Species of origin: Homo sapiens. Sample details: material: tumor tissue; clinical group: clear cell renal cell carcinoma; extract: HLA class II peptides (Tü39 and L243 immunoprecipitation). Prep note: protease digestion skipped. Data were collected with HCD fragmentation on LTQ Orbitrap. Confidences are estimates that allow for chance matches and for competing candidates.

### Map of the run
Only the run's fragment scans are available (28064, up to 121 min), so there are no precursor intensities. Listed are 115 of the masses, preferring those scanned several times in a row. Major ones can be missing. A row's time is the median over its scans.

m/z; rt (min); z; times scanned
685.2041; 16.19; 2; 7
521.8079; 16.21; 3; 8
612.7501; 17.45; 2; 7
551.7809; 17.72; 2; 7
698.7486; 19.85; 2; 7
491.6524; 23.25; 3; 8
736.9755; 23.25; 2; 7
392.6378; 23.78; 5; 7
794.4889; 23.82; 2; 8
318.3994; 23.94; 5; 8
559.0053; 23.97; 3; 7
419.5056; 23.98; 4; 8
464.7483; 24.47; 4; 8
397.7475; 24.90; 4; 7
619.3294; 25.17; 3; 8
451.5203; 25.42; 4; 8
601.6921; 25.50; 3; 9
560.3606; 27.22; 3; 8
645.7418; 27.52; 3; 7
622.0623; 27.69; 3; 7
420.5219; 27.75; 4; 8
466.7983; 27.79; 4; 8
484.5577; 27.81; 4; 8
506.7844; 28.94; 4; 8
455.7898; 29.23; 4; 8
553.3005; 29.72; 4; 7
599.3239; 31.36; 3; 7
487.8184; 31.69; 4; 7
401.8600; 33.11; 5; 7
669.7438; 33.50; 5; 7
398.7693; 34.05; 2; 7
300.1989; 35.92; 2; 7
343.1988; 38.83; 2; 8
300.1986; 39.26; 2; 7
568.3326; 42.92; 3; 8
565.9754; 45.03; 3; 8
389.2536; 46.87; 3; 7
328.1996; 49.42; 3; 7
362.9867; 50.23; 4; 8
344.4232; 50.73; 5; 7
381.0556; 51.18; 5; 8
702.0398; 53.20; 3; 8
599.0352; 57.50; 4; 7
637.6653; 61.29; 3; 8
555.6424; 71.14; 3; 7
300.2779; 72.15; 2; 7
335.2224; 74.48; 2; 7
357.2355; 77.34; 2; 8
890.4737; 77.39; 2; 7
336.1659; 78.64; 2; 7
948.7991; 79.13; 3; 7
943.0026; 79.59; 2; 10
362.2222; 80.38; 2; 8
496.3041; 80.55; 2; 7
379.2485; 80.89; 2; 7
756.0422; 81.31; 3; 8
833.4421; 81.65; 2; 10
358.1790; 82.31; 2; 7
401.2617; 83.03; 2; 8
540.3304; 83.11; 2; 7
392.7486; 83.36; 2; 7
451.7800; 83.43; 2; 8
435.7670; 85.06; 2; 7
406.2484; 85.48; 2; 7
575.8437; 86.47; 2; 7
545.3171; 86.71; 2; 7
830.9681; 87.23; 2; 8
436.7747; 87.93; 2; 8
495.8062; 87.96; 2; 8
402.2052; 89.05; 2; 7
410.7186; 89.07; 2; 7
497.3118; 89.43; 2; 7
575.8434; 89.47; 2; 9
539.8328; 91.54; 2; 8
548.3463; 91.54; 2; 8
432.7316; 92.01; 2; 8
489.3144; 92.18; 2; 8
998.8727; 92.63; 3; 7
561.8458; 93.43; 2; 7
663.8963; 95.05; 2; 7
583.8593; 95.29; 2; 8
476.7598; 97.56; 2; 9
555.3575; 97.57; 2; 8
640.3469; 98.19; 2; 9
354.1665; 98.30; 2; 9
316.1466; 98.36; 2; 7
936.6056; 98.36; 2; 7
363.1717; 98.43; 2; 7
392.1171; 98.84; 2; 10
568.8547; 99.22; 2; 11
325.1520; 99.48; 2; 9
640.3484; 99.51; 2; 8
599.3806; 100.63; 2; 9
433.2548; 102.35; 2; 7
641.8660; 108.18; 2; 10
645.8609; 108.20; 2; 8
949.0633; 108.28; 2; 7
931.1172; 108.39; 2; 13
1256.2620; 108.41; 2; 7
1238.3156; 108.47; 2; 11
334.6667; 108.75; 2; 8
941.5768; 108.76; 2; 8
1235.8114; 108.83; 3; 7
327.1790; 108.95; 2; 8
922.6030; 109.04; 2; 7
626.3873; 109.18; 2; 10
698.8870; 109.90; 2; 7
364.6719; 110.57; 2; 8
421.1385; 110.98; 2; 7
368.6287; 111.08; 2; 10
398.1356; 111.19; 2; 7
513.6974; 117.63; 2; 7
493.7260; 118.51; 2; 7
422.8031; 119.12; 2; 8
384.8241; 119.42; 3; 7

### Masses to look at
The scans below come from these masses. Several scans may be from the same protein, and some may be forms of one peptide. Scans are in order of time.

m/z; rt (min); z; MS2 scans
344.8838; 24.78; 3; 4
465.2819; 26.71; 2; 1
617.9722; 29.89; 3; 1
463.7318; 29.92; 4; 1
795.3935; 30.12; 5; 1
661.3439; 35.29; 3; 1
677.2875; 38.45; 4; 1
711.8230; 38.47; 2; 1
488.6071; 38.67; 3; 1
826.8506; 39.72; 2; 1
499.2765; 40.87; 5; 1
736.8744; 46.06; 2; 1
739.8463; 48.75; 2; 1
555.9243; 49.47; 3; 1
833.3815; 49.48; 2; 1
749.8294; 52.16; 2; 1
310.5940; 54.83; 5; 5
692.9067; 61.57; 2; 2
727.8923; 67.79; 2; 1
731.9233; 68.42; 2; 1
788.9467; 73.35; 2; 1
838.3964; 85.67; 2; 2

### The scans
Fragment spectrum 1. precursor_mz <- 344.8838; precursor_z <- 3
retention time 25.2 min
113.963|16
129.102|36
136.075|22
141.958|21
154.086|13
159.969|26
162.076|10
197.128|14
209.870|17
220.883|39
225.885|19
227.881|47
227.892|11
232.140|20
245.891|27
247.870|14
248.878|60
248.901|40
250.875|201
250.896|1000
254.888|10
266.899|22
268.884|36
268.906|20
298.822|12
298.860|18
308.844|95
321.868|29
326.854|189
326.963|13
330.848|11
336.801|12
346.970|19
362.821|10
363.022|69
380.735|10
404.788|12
Assigned peaks: -
Suggested sequence: not identified

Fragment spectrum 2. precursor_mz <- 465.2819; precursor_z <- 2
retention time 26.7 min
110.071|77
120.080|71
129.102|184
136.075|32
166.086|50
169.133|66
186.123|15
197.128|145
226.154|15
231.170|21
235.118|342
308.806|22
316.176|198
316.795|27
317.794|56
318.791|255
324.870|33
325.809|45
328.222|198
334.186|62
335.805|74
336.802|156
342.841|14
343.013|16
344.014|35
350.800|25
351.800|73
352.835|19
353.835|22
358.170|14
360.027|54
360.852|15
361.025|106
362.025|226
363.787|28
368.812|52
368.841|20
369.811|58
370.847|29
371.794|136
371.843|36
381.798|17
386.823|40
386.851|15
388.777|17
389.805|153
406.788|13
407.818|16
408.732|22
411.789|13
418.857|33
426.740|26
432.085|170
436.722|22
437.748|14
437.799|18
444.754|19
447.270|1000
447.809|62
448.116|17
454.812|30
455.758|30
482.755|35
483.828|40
Assigned peaks: -
Suggested sequence: not identified

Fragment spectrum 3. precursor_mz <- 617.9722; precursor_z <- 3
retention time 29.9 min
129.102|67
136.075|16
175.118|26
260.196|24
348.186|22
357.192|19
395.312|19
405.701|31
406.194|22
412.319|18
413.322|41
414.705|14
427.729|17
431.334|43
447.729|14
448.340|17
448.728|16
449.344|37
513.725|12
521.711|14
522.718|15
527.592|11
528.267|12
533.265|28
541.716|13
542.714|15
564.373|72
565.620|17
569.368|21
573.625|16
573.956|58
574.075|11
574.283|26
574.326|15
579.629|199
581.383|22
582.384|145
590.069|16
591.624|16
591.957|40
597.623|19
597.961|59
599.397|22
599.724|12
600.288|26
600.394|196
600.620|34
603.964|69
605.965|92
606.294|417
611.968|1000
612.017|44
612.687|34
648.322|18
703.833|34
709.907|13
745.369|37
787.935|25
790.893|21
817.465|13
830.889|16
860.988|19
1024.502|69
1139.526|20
Assigned peaks: y1 175.12, y5 533.27, y9 1024.50, y10 1139.53, y11(2+) 648.32, y13(2+) 790.89, y13(3+) 527.59, y14(3+) 579.63, b5(2+) 357.19, b6(2+) 414.71, y12-18(2+) 703.83, b5-18(2+) 348.19, b6-18(2+) 405.70, b6-17(2+) 406.19, b14-17(2+) 830.89, precursor-18(3+) 611.97, immonium Y 136.08
Suggested sequence: DRRERDYTNLPSSSR
Est. probability: 90%
Source protein: Macrophage colony-stimulating factor 1 receptor (CSF1R, P07333)

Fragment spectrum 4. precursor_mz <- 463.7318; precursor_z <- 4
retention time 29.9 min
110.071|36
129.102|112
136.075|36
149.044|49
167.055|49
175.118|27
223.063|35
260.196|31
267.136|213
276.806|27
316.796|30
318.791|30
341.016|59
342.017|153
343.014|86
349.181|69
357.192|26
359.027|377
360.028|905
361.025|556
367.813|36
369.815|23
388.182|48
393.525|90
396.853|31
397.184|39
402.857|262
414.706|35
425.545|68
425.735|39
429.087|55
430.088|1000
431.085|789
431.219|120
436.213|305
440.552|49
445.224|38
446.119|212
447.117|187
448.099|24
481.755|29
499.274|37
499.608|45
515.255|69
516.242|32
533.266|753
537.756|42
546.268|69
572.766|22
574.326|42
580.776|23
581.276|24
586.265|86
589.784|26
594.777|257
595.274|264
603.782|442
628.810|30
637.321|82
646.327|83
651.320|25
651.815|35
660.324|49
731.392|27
The same neutral mass as scan 3, at another charge and at about the same time. Recurring here: scan 3's b5(2+), b6(2+), y1 and y5.
Assigned peaks: y1 175.12, y3 349.18, y4 436.21, y5 533.27, y5(2+) 267.14, y8(2+) 431.22, b5(2+) 357.19, b6(2+) 414.71, b6(3+) 276.81, b9(2+) 603.78, b9(3+) 402.86, b10(2+) 660.32, b10(3+) 440.55, y5-18 515.26, y5-17 516.24, b8-18(2+) 537.76, b9-18(2+) 594.78, b9-17(2+) 595.27, b10-18(2+) 651.32, b10-17(2+) 651.82, immonium Y 136.08
Suggested sequence: DRRERDYTNLPSSSR
Est. probability: 99%
Source protein: Macrophage colony-stimulating factor 1 receptor (CSF1R, P07333)

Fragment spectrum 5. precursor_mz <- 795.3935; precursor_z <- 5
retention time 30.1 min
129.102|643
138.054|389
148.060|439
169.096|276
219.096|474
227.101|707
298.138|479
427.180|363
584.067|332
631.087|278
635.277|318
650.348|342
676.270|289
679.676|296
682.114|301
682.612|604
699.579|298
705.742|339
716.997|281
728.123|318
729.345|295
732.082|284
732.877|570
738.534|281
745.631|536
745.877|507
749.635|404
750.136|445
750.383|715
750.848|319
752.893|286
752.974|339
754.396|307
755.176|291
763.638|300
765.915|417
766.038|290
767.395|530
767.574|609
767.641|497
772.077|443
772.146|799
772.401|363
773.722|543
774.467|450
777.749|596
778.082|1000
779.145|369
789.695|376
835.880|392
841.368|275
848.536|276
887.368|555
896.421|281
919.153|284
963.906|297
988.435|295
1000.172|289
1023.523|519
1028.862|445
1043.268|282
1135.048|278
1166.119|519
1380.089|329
Assigned peaks: -
Suggested sequence: no reliable match

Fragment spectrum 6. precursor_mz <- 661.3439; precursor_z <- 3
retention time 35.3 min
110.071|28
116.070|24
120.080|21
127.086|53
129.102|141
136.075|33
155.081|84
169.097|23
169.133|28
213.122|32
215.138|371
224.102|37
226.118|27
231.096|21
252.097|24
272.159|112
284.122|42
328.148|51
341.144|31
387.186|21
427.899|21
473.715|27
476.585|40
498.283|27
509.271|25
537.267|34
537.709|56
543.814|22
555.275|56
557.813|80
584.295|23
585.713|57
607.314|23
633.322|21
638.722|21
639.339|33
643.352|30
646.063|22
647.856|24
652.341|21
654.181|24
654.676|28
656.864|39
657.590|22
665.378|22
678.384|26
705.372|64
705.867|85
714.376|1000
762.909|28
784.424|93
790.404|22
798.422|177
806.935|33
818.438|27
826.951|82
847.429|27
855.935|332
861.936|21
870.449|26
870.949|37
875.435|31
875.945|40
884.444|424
Assigned peaks: y2 215.14, y3 272.16, y4 387.19, y6 555.28, b10(2+) 557.81, b12(2+) 656.86, b13(2+) 714.38, b14(2+) 762.91, b15(2+) 798.42, b16(2+) 855.94, b17(2+) 884.44, y6-18 537.27, b12-18(2+) 647.86, b13-18(2+) 705.37, b13-17(2+) 705.87, b16-17(2+) 847.43, b17-18(2+) 875.44, a2 169.13, int(GP-28) 127.09, int(GP) 155.08, int(AP) 169.10, int(QP) 226.12, int(DPA) 284.12, int(PADG) 341.14, immonium H 110.07
Suggested sequence: PVRQPRHTAAPTDPADGPV
Est. probability: 90%
Source protein: Proteolipid protein 2 (PLP2, Q04941)

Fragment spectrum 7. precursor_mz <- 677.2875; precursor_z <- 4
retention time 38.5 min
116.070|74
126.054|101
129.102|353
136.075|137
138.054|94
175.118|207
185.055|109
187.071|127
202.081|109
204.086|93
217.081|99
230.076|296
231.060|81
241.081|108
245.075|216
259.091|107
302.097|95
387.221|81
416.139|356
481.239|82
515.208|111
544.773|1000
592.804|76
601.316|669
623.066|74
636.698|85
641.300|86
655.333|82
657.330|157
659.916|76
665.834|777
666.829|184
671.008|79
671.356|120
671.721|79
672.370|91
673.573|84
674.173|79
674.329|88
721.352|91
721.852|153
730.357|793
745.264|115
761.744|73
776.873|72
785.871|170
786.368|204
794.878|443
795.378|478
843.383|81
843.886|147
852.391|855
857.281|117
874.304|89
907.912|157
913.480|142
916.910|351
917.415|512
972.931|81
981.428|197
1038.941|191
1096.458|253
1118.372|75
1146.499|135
Assigned peaks: y1 175.12, y6(2+) 387.22, y9(2+) 544.77, y10(2+) 601.32, y11(2+) 665.83, y12(2+) 730.36, y13(2+) 794.88, y14(2+) 852.39, y15(2+) 916.91, y16(2+) 981.43, y17(2+) 1038.94, y18(2+) 1096.46, b2 230.08, b4 416.14, b5 515.21, b7 745.26, b8 874.30, b10 1118.37, y10-17(2+) 592.80, y12-18(2+) 721.35, y13-18(2+) 785.87, y13-17(2+) 786.37, y14-18(2+) 843.38, y14-17(2+) 843.89, y15-18(2+) 907.91, b8-17 857.28, a2 202.08, int(GE) 187.07, int(DE-28) 217.08, int(DD) 231.06, int(EE-18) 241.08, int(DE) 245.08, int(EE) 259.09, int(DGE) 302.10, y12-18(2+) iso1 721.85, y13(2+) iso1 795.38, y15(2+) iso1 917.42
Suggested sequence: NDGEVDDEEDEEELGEEERGQKR
Est. probability: 99%
Source protein: Acidic leucine-rich nuclear phosphoprotein 32 family member A (ANP32A, P39687)

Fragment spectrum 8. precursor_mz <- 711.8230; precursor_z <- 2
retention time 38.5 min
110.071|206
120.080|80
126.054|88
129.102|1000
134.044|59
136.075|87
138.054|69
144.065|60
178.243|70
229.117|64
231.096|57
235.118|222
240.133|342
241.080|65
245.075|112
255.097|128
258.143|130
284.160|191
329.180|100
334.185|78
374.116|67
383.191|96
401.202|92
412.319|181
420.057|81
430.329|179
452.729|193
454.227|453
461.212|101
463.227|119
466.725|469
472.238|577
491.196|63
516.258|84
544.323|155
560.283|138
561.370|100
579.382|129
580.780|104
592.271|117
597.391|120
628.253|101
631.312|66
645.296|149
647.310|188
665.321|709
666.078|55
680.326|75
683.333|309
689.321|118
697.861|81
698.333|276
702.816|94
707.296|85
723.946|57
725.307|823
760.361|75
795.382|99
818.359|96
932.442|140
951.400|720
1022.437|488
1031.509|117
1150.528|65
Assigned peaks: y1 134.04, y4 491.20, y5 628.25, y6 725.31, y8 951.40, y9 1022.44, y10 1150.53, b1 144.07, b3 401.20, b4 472.24, b6 698.33, b7 795.38, b8 932.44, b8(2+) 466.73, b9 1031.51, b9(2+) 516.26, b10(2+) 580.78, b11(2+) 645.30, y2-18 245.08, y3-18 374.12, y6-18 707.30, b2-18 255.10, b3-18 383.19, b4-18 454.23, b6-18 680.33, precursor-18(2+) 702.82, int(VE) 229.12, int(PH) 235.12, int(EK-18) 240.13, int(EK) 258.14, int(EKA) 329.18, int(PHV) 334.19, int(PEPH) 461.21, int(EPHV) 463.23, int(PEPHV) 560.28, int(PHVEE) 592.27, int(PEPHVE) 689.32, immonium H 110.07
Suggested sequence: [+42.0106]-TEKAPEPHVEED
Est. probability: 99%
Source protein: Rho GDP-dissociation inhibitor 2 (ARHGDIB, P52566)

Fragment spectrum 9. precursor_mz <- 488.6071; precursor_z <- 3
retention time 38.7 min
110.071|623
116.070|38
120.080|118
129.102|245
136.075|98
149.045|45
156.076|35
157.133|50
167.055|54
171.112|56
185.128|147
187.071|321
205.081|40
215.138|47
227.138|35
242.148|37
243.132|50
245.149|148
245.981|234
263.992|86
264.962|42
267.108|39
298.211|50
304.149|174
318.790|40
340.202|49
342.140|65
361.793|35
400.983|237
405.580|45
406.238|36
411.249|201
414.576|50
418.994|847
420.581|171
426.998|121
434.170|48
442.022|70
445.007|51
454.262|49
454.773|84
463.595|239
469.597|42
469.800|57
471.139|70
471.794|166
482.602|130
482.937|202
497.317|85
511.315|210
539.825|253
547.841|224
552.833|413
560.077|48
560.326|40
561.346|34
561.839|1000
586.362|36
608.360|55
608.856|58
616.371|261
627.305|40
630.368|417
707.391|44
Assigned peaks: y2 205.08, y3 342.14, y6 627.31, y13(3+) 469.60, b9(2+) 454.77, b10(2+) 511.32, b11(2+) 561.84, b12(2+) 630.37, y2-18 187.07, b7-17 707.39, b11-18(2+) 552.83, precursor-18(3+) 482.60, int(LAL) 298.21, immonium H 110.07, precursor-18(3+) iso1 482.94
Suggested sequence: GPARRSVLALTHEG
Est. probability: 90%
Source protein: Prostaglandin F2 receptor negative regulator (PTGFRN, Q9P2B2)

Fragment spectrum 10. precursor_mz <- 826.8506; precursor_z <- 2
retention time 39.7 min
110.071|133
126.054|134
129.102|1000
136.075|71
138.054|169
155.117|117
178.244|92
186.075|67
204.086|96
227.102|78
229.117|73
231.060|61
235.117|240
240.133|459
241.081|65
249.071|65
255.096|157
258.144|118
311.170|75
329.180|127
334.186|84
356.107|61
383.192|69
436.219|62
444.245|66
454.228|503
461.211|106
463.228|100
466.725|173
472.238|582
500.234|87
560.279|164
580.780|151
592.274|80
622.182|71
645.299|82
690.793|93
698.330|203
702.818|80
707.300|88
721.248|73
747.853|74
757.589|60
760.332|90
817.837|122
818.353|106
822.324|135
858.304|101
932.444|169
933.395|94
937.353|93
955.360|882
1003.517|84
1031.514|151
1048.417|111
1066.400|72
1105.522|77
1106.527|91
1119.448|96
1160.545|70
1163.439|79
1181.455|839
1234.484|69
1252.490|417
Compared with scan 8, the neutral mass is about 230.06 Da heavier. The peaks in common include that scan's b4, b6, b8, b8(2+), b9, b10(2+) and b11(2+). Shifted by that mass: that scan's y4 to 721.25 (y6 here), y5 to 858.30 (y7 here), y6 to 955.36 (y8 here), y8 to 1181.46 (y10 here), y9 to 1252.49 (y11 here).
Assigned peaks: y2 249.07, y5 622.18, y6 721.25, y7 858.30, y8 955.36, y10 1181.46, y11 1252.49, y12(2+) 690.79, b4 472.24, b6 698.33, b8 932.44, b8(2+) 466.73, b9 1031.51, b10 1160.55, b10(2+) 580.78, b11(2+) 645.30, b12(2+) 702.82, b13(2+) 760.33, y2-18 231.06, y8-18 937.35, y9-18 1066.40, y10-18 1163.44, y11-18 1234.48, b2-18 255.10, b3-18 383.19, b4-18 454.23, a4 444.25, a9 1003.52, precursor-18(2+) 817.84, int(PE) 227.10, int(VE) 229.12, int(PH) 235.12, int(EK-18) 240.13, int(EK) 258.14, int(EKA-18) 311.17, int(EKA) 329.18, int(PHV) 334.19, int(PEPH) 461.21, int(EPHV) 463.23, int(PEPHV) 560.28, int(PHVEE) 592.27, int(PHVEED) 707.30, immonium H 110.07
Suggested sequence: [+42.0106]-TEKAPEPHVEEDDD
Est. probability: 99%
Source protein: Rho GDP-dissociation inhibitor 2 (ARHGDIB, P52566)

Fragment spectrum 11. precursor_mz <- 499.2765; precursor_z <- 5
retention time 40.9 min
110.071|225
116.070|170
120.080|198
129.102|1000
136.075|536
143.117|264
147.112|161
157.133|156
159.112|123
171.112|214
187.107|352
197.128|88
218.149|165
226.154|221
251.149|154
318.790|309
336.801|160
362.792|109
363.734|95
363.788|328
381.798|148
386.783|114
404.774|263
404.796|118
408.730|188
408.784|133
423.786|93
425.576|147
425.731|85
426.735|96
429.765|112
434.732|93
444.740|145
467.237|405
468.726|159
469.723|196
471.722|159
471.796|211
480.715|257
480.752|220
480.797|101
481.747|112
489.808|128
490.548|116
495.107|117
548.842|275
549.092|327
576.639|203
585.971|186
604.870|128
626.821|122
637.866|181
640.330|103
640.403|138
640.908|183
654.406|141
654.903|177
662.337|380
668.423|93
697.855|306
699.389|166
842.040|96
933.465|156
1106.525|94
Assigned peaks: y1 147.11, y8 933.47, y8(2+) 467.24, b2 251.15, b12(2+) 637.87, b12(3+) 425.58, y1-18 129.10, immonium H 110.07
Suggested sequence: HLKGPKVKGDVDVSVPKVEGEM[+15.9949]K
Est. probability: 60%
Source protein: Neuroblast differentiation-associated protein AHNAK (AHNAK, Q09666), if the peptide is right

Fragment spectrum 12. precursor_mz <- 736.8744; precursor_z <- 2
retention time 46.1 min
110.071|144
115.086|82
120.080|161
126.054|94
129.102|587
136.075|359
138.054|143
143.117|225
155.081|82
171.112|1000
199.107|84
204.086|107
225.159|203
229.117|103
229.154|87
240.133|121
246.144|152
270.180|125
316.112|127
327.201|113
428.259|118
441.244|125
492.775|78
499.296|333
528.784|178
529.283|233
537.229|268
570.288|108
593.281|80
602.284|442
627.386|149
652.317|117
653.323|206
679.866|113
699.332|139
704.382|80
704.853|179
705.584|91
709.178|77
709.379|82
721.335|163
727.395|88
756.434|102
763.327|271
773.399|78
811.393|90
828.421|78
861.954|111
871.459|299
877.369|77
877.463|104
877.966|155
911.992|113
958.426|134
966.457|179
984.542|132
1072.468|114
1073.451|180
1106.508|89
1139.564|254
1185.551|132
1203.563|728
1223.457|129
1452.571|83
Assigned peaks: y2 246.14, y7 763.33, y8 877.37, y10 1106.51, y11 1203.56, y11(2+) 602.28, b2 171.11, b3 270.18, y2-17 229.12, y7-64 699.33, y11-64 1139.56, y11-18 1185.55, y11-64(2+) 570.29, y11-18(2+) 593.28, a2 143.12, int(PTK) 327.20, int(PTKN) 441.24, int(PTKNPD) 653.32
Suggested sequence: VAVPTKNPDGTM[+15.9949]NL
Est. probability: 90%
Source protein: SUMO-conjugating enzyme UBC9 (UBE2I, P63279)

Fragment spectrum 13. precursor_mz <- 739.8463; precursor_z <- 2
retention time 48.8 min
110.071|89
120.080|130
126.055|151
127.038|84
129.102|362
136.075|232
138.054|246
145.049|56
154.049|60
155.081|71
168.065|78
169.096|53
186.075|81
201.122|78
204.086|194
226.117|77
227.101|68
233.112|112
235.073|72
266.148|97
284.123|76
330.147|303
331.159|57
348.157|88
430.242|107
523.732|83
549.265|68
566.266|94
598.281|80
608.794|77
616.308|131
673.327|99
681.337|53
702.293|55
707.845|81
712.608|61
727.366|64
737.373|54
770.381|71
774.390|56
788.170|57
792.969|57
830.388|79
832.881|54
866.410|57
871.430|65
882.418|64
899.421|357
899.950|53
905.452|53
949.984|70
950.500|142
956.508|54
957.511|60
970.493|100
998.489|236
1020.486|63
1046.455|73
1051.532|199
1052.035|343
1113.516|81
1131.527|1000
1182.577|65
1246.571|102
Assigned peaks: y2 233.11, y7 702.29, y8 830.39, y11 1131.53, y11(2+) 566.27, b2 201.12, b3 348.16, b10 1020.49, b12 1246.57, b13(2+) 673.33, y11-18 1113.52, b3-18 330.15, b12-64 1182.58, precursor-64(2+) 707.85, int(EGP) 284.12, int(PGFK) 430.24, int(PGFKGE) 616.31, immonium F 120.08
Suggested sequence: ISM[+15.9949]PGFKGEGPEVD
Est. probability: 99%
Source protein: Neuroblast differentiation-associated protein AHNAK (AHNAK, Q09666)

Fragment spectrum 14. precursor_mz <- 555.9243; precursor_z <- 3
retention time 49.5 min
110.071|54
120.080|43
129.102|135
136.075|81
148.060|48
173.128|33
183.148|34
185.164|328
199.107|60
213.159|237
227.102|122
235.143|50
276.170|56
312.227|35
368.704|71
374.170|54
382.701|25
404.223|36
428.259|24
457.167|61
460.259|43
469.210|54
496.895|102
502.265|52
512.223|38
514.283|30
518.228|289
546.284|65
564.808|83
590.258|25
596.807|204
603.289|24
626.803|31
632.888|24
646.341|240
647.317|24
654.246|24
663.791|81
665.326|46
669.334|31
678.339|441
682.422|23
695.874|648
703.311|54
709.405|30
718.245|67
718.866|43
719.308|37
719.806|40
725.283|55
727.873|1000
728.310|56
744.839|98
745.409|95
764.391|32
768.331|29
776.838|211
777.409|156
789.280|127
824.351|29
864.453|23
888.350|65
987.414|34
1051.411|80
Assigned peaks: y1 148.06, y4 457.17, y6 718.25, y7 789.28, y8 888.35, y9 1051.41, y10(2+) 590.26, y11(2+) 663.79, y12(2+) 728.31, y13(2+) 776.84, y13(3+) 518.23, y6-64 654.25, y7-64 725.28, y8-64 824.35, y9-64 987.41, y12-18(2+) 719.31, y12-17(2+) 719.81, y13-64(2+) 744.84, y13-17(2+) 768.33, a2 183.15, immonium H 110.07, immonium F 120.08, immonium Y 136.08
Suggested sequence: IPEFKYVANM[+15.9949]HGDE
Est. probability: 99%
Source protein: Carboxypeptidase M (CPM, P14384)

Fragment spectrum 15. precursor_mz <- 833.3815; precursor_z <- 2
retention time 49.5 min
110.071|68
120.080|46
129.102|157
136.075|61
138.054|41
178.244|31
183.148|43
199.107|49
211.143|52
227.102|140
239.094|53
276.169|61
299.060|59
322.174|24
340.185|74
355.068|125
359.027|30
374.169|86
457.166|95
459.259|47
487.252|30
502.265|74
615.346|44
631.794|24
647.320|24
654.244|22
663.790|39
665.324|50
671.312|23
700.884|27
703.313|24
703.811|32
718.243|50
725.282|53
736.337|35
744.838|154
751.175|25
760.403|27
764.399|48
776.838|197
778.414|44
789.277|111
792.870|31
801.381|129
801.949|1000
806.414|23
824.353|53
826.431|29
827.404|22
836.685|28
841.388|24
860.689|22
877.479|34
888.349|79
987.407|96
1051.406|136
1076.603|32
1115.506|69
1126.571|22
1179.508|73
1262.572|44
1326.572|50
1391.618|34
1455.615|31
The same neutral mass as scan 14, in a different charge state and at about the same time. Shared peaks include scan 14's y4, y6, y7, y8, y9, y11(2+) and y13(2+).
Assigned peaks: y4 457.17, y6 718.24, y7 789.28, y8 888.35, y9 1051.41, y10 1179.51, y11 1326.57, y11(2+) 663.79, y12 1455.62, y13(2+) 776.84, b2 211.14, b3 340.19, b4 487.25, b5 615.35, b6 778.41, b7 877.48, y6-64 654.24, y7-64 725.28, y8-64 824.35, y9-64 987.41, y10-64 1115.51, y11-64 1262.57, y11-64(2+) 631.79, y12-64 1391.62, y13-64(2+) 744.84, b3-18 322.17, b6-18 760.40, a2 183.15, a4 459.26, precursor-64(2+) 801.38, int(PEF) 374.17, int(PEFK) 502.27, int(PEFKY) 665.32, int(PEFKYV) 764.40, immonium H 110.07, immonium F 120.08, immonium Y 136.08
Suggested sequence: IPEFKYVANM[+15.9949]HGDE
Est. probability: 99%
Source protein: Carboxypeptidase M (CPM, P14384)

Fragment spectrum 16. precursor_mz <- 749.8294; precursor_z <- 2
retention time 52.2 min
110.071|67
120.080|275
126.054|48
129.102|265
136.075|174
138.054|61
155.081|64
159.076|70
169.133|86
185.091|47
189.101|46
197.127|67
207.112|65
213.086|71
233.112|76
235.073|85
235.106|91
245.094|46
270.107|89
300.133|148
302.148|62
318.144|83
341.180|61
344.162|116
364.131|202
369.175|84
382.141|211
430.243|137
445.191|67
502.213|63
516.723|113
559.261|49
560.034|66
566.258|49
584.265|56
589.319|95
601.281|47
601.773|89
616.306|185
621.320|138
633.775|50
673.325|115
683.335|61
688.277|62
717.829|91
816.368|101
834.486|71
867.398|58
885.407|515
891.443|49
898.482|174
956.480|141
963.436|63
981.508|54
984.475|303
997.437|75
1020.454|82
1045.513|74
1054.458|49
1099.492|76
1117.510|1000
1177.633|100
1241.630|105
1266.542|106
Assigned peaks: y2 233.11, y4 445.19, y5 502.21, y7 688.28, y8 816.37, y9 963.44, y10 1020.45, y11 1117.51, y11(2+) 559.26, b2 235.11, b3 382.14, b9 997.44, b10 1054.46, b12 1266.54, b12(2+) 633.78, y11-18 1099.49, b3-64 318.14, b3-18 364.13, a2 207.11, precursor-64(2+) 717.83, int(GPD) 270.11, int(PGF) 302.15, int(GPDV) 369.18, int(PGFK) 430.24, int(PGFKGE) 616.31, immonium F 120.08
Suggested sequence: FSM[+15.9949]PGFKGEGPDVD
Est. probability: 99%
Source protein: Neuroblast differentiation-associated protein AHNAK (AHNAK, Q09666)

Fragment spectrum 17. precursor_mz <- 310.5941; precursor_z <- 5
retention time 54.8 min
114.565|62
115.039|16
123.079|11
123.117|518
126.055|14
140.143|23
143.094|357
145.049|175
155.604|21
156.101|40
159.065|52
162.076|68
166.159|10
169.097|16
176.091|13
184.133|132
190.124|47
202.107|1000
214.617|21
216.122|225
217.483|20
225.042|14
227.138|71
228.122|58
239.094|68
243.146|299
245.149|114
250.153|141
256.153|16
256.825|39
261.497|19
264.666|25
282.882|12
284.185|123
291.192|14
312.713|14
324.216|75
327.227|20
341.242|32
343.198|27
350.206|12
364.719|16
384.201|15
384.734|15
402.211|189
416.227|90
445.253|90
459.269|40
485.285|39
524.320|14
Assigned peaks: -
Suggested sequence: unidentified

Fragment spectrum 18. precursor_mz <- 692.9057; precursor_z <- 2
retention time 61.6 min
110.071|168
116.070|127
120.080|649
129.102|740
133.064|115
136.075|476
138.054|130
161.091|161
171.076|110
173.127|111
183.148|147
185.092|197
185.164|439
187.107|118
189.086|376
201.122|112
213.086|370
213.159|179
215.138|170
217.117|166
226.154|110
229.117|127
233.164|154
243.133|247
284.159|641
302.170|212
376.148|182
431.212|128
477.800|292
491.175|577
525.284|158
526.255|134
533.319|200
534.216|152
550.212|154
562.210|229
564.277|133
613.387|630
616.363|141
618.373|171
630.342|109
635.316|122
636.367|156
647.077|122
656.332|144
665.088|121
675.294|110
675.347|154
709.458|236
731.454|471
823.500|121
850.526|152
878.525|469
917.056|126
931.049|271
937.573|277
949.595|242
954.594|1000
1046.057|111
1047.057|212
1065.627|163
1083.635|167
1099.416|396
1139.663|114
Assigned peaks: y5 616.36, y8 954.59, y8(2+) 477.80, y9 1083.64, b2 189.09, b3 302.17, b4 431.21, b10 1139.66, y2-17 229.12, y8-17 937.57, y9-18 1065.63, y9-18(2+) 533.32, b2-18 171.08, b3-18 284.16, a2 161.09, int(PLKKLE) 709.46
Suggested sequence: STIEPLKKLENL
Est. probability: 90%
Source protein: Acidic leucine-rich nuclear phosphoprotein 32 family member A (ANP32A, P39687) (or a close relative)

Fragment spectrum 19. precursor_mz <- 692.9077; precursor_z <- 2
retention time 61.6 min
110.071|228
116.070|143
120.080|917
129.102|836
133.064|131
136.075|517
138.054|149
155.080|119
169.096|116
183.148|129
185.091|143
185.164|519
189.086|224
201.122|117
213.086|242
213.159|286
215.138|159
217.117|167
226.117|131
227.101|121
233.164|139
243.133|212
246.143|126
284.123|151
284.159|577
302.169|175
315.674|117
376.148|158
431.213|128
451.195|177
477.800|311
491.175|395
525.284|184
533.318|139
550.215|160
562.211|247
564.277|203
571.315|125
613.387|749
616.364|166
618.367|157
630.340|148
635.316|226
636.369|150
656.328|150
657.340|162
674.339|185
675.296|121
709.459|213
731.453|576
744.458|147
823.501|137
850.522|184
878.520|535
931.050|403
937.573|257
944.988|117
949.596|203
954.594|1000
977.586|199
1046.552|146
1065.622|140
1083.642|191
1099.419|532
Same precursor as scan 18 and at about the same time. The peaks in common include that scan's b2, b3, b4, y5, y8, y8(2+) and y9.
Assigned peaks: y2 246.14, y5 616.36, y6 744.46, y8 954.59, y8(2+) 477.80, y9 1083.64, b2 189.09, b3 302.17, b4 431.21, y8-17 937.57, y9-18 1065.62, y9-18(2+) 533.32, b3-18 284.16, int(PLKKLE) 709.46
Suggested sequence: STIEPLKKLENL
Est. probability: 99%
Source protein: Acidic leucine-rich nuclear phosphoprotein 32 family member A (ANP32A, P39687) (or a close relative)

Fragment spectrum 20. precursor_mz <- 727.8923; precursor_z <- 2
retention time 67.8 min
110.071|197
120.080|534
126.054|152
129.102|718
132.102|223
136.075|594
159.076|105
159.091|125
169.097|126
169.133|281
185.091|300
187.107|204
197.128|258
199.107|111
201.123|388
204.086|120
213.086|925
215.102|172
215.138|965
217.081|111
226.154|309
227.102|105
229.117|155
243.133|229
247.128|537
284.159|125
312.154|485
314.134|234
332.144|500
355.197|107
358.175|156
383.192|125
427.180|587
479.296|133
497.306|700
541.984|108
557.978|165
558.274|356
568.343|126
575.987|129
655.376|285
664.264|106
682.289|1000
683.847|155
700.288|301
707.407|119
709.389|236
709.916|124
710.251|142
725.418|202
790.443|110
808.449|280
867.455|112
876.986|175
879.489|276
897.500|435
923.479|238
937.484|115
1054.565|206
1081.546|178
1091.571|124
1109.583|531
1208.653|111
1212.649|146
Assigned peaks: y1 132.10, y2 247.13, y5 558.27, y10 1054.57, y12 1212.65, b2 243.13, b7 725.42, b9 897.50, b11 1109.58, b12 1208.65, y2-18 229.12, b3-18 312.15, b4-18 383.19, b7-18 707.41, b8-18 808.45, b9-18 879.49, b11-18 1091.57, a2 215.14, int(PDVD) 427.18, int(PKVTA) 497.31
Suggested sequence: EISAPKVTAPDVDL
Est. probability: 99%
Source protein: Neuroblast differentiation-associated protein AHNAK (AHNAK, Q09666)

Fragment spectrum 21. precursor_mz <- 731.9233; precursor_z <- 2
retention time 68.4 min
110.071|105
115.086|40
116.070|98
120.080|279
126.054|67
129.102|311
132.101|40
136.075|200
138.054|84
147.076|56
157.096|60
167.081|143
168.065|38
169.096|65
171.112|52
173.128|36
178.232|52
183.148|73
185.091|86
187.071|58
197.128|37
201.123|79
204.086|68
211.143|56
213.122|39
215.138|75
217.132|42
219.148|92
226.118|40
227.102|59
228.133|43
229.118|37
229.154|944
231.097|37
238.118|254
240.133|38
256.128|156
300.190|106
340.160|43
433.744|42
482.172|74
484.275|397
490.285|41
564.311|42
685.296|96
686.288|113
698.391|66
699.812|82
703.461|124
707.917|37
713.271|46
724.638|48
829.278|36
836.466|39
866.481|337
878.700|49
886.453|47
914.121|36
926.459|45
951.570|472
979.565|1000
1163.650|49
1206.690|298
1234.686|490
Assigned peaks: y1 132.10, y2 229.15, y3 300.19, y5 484.28, b7 698.39, b9 866.48, b9(2+) 433.74, b10 979.57, b10(2+) 490.29, b12 1163.65, b13 1234.69, y2-18 211.14, a10 951.57, a13 1206.69, int(SP-28) 157.10, int(SP-18) 167.08, int(PA) 169.10, int(GL) 171.11, int(SP) 185.09, int(SPA-18) 238.12, int(SPA) 256.13
Suggested sequence: NGLRAVSPAIPSAPL
Est. probability: 99%
Source protein: E3 ubiquitin-protein ligase MGRN1 (MGRN1, O60291)

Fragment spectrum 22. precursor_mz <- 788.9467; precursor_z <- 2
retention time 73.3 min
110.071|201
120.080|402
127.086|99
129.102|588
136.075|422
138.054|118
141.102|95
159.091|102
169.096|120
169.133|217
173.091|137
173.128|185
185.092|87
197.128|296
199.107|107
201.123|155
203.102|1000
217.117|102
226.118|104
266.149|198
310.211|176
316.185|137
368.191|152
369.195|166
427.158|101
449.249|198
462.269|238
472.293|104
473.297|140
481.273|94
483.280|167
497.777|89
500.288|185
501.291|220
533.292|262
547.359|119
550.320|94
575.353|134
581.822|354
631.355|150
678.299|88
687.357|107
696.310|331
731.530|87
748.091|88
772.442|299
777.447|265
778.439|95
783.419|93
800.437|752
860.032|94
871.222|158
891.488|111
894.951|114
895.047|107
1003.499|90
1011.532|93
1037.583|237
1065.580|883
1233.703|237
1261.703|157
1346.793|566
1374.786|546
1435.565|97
Assigned peaks: y2 203.10, y3 316.19, y8 777.45, b6 687.36, b7 800.44, b8(2+) 449.25, b9(2+) 497.78, b10 1065.58, b10(2+) 533.29, b11(2+) 581.82, b12 1261.70, b12(2+) 631.36, b13 1374.79, y2-18 185.09, b7-17 783.42, a7 772.44, a10 1037.58, a12 1233.70, a13 1346.79, int(PA-28) 141.10, int(PA) 169.10, int(PV-28) 169.13, int(PV) 197.13, int(PPA) 266.15, int(PVL) 310.21, int(PPAPV) 462.27, int(PPAPVL) 575.35, immonium F 120.08
Suggested sequence: QSPRAFIPPAPVLPS
Est. probability: 99%
Source protein: Spondin-2 (SPON2, Q9BUD6)

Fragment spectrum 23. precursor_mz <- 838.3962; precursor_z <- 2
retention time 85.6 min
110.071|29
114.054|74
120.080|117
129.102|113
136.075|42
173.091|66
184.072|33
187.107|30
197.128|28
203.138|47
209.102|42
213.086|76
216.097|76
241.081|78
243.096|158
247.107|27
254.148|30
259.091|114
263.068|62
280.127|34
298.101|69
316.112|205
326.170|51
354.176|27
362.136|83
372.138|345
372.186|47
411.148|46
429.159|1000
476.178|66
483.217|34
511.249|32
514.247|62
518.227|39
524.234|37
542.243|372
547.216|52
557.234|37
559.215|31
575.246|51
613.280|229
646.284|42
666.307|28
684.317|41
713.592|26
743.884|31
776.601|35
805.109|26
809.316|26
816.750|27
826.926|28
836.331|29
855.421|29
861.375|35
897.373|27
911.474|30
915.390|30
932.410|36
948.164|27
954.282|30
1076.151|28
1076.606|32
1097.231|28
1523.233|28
Assigned peaks: y2 203.14, b1 114.05, b2 243.10, b3 372.14, b4 429.16, b5 542.24, b6 613.28, b7 684.32, b4-18 411.15, b5-18 524.23, b7-18 666.31, a5 514.25, int(TA) 173.09, int(NT) 216.10, int(EE-18) 241.08, int(EE) 259.09, int(M[+15.9949]D) 263.07, int(EEG-18) 298.10, int(EEG) 316.11, int(VM[+15.9949]D) 362.14, int(M[+15.9949]DVN) 476.18
Suggested sequence: [+42.0106]-AEEGIAAGGVM[+15.9949]DVNTAL
Est. probability: 99%
Source protein: Small ribosomal subunit protein eS12 (RPS12, P25398)

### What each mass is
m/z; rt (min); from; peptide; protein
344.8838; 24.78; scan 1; no label; -
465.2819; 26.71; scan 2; no label; -
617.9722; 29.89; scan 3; DRRERDYTNLPSSSR; CSF1R
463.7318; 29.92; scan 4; DRRERDYTNLPSSSR; CSF1R
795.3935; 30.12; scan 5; no label; -
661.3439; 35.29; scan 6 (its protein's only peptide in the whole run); PVRQPRHTAAPTDPADGPV; PLP2 (rests on one peptide)
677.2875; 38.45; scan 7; NDGEVDDEEDEEELGEEERGQKR; ANP32A
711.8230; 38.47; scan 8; [+42.0106]-TEKAPEPHVEED; ARHGDIB
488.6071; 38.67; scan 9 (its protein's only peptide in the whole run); GPARRSVLALTHEG; PTGFRN (rests on one peptide)
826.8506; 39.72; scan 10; [+42.0106]-TEKAPEPHVEEDDD; ARHGDIB
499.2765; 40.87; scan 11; HLKGPKVKGDVDVSVPKVEGEM[+15.9949]K (uncertain); AHNAK, if the peptide is right
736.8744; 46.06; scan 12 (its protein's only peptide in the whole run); VAVPTKNPDGTM[+15.9949]NL; UBE2I (rests on one peptide)
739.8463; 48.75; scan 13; ISM[+15.9949]PGFKGEGPEVD; AHNAK
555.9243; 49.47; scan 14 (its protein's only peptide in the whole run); IPEFKYVANM[+15.9949]HGDE; CPM (rests on one peptide)
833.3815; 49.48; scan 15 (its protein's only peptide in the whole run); IPEFKYVANM[+15.9949]HGDE; CPM (rests on one peptide)
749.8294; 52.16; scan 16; FSM[+15.9949]PGFKGEGPDVD; AHNAK
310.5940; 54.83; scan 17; no label; -
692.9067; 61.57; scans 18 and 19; STIEPLKKLENL; ANP32A (or a close relative)
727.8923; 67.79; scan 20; EISAPKVTAPDVDL; AHNAK
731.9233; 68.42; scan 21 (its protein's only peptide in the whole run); NGLRAVSPAIPSAPL; MGRN1 (rests on one peptide)
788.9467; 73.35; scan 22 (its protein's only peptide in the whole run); QSPRAFIPPAPVLPS; SPON2 (rests on one peptide)
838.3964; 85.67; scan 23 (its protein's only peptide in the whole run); [+42.0106]-AEEGIAAGGVM[+15.9949]DVNTAL; RPS12 (rests on one peptide)

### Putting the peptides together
- Scans 7, 18 and 19: 2 peptides of Acidic leucine-rich nuclear phosphoprotein 32 family member A (ANP32A, P39687). These scans cover residues 104-115 and 215-237 of its 249 residues. 1 of the peptides could also come from a close relative.
- Scans 8 and 10: 2 peptides of Rho GDP-dissociation inhibitor 2 (ARHGDIB, P52566). These scans cover residues 2-15 of its 201 residues.
- Scans 13, 16 and 20: 3 peptides of Neuroblast differentiation-associated protein AHNAK (AHNAK, Q09666). These scans cover residues 3030-3043, 3158-3171 and 4910-4923 of its 5890 residues. Scan 11 may belong here too.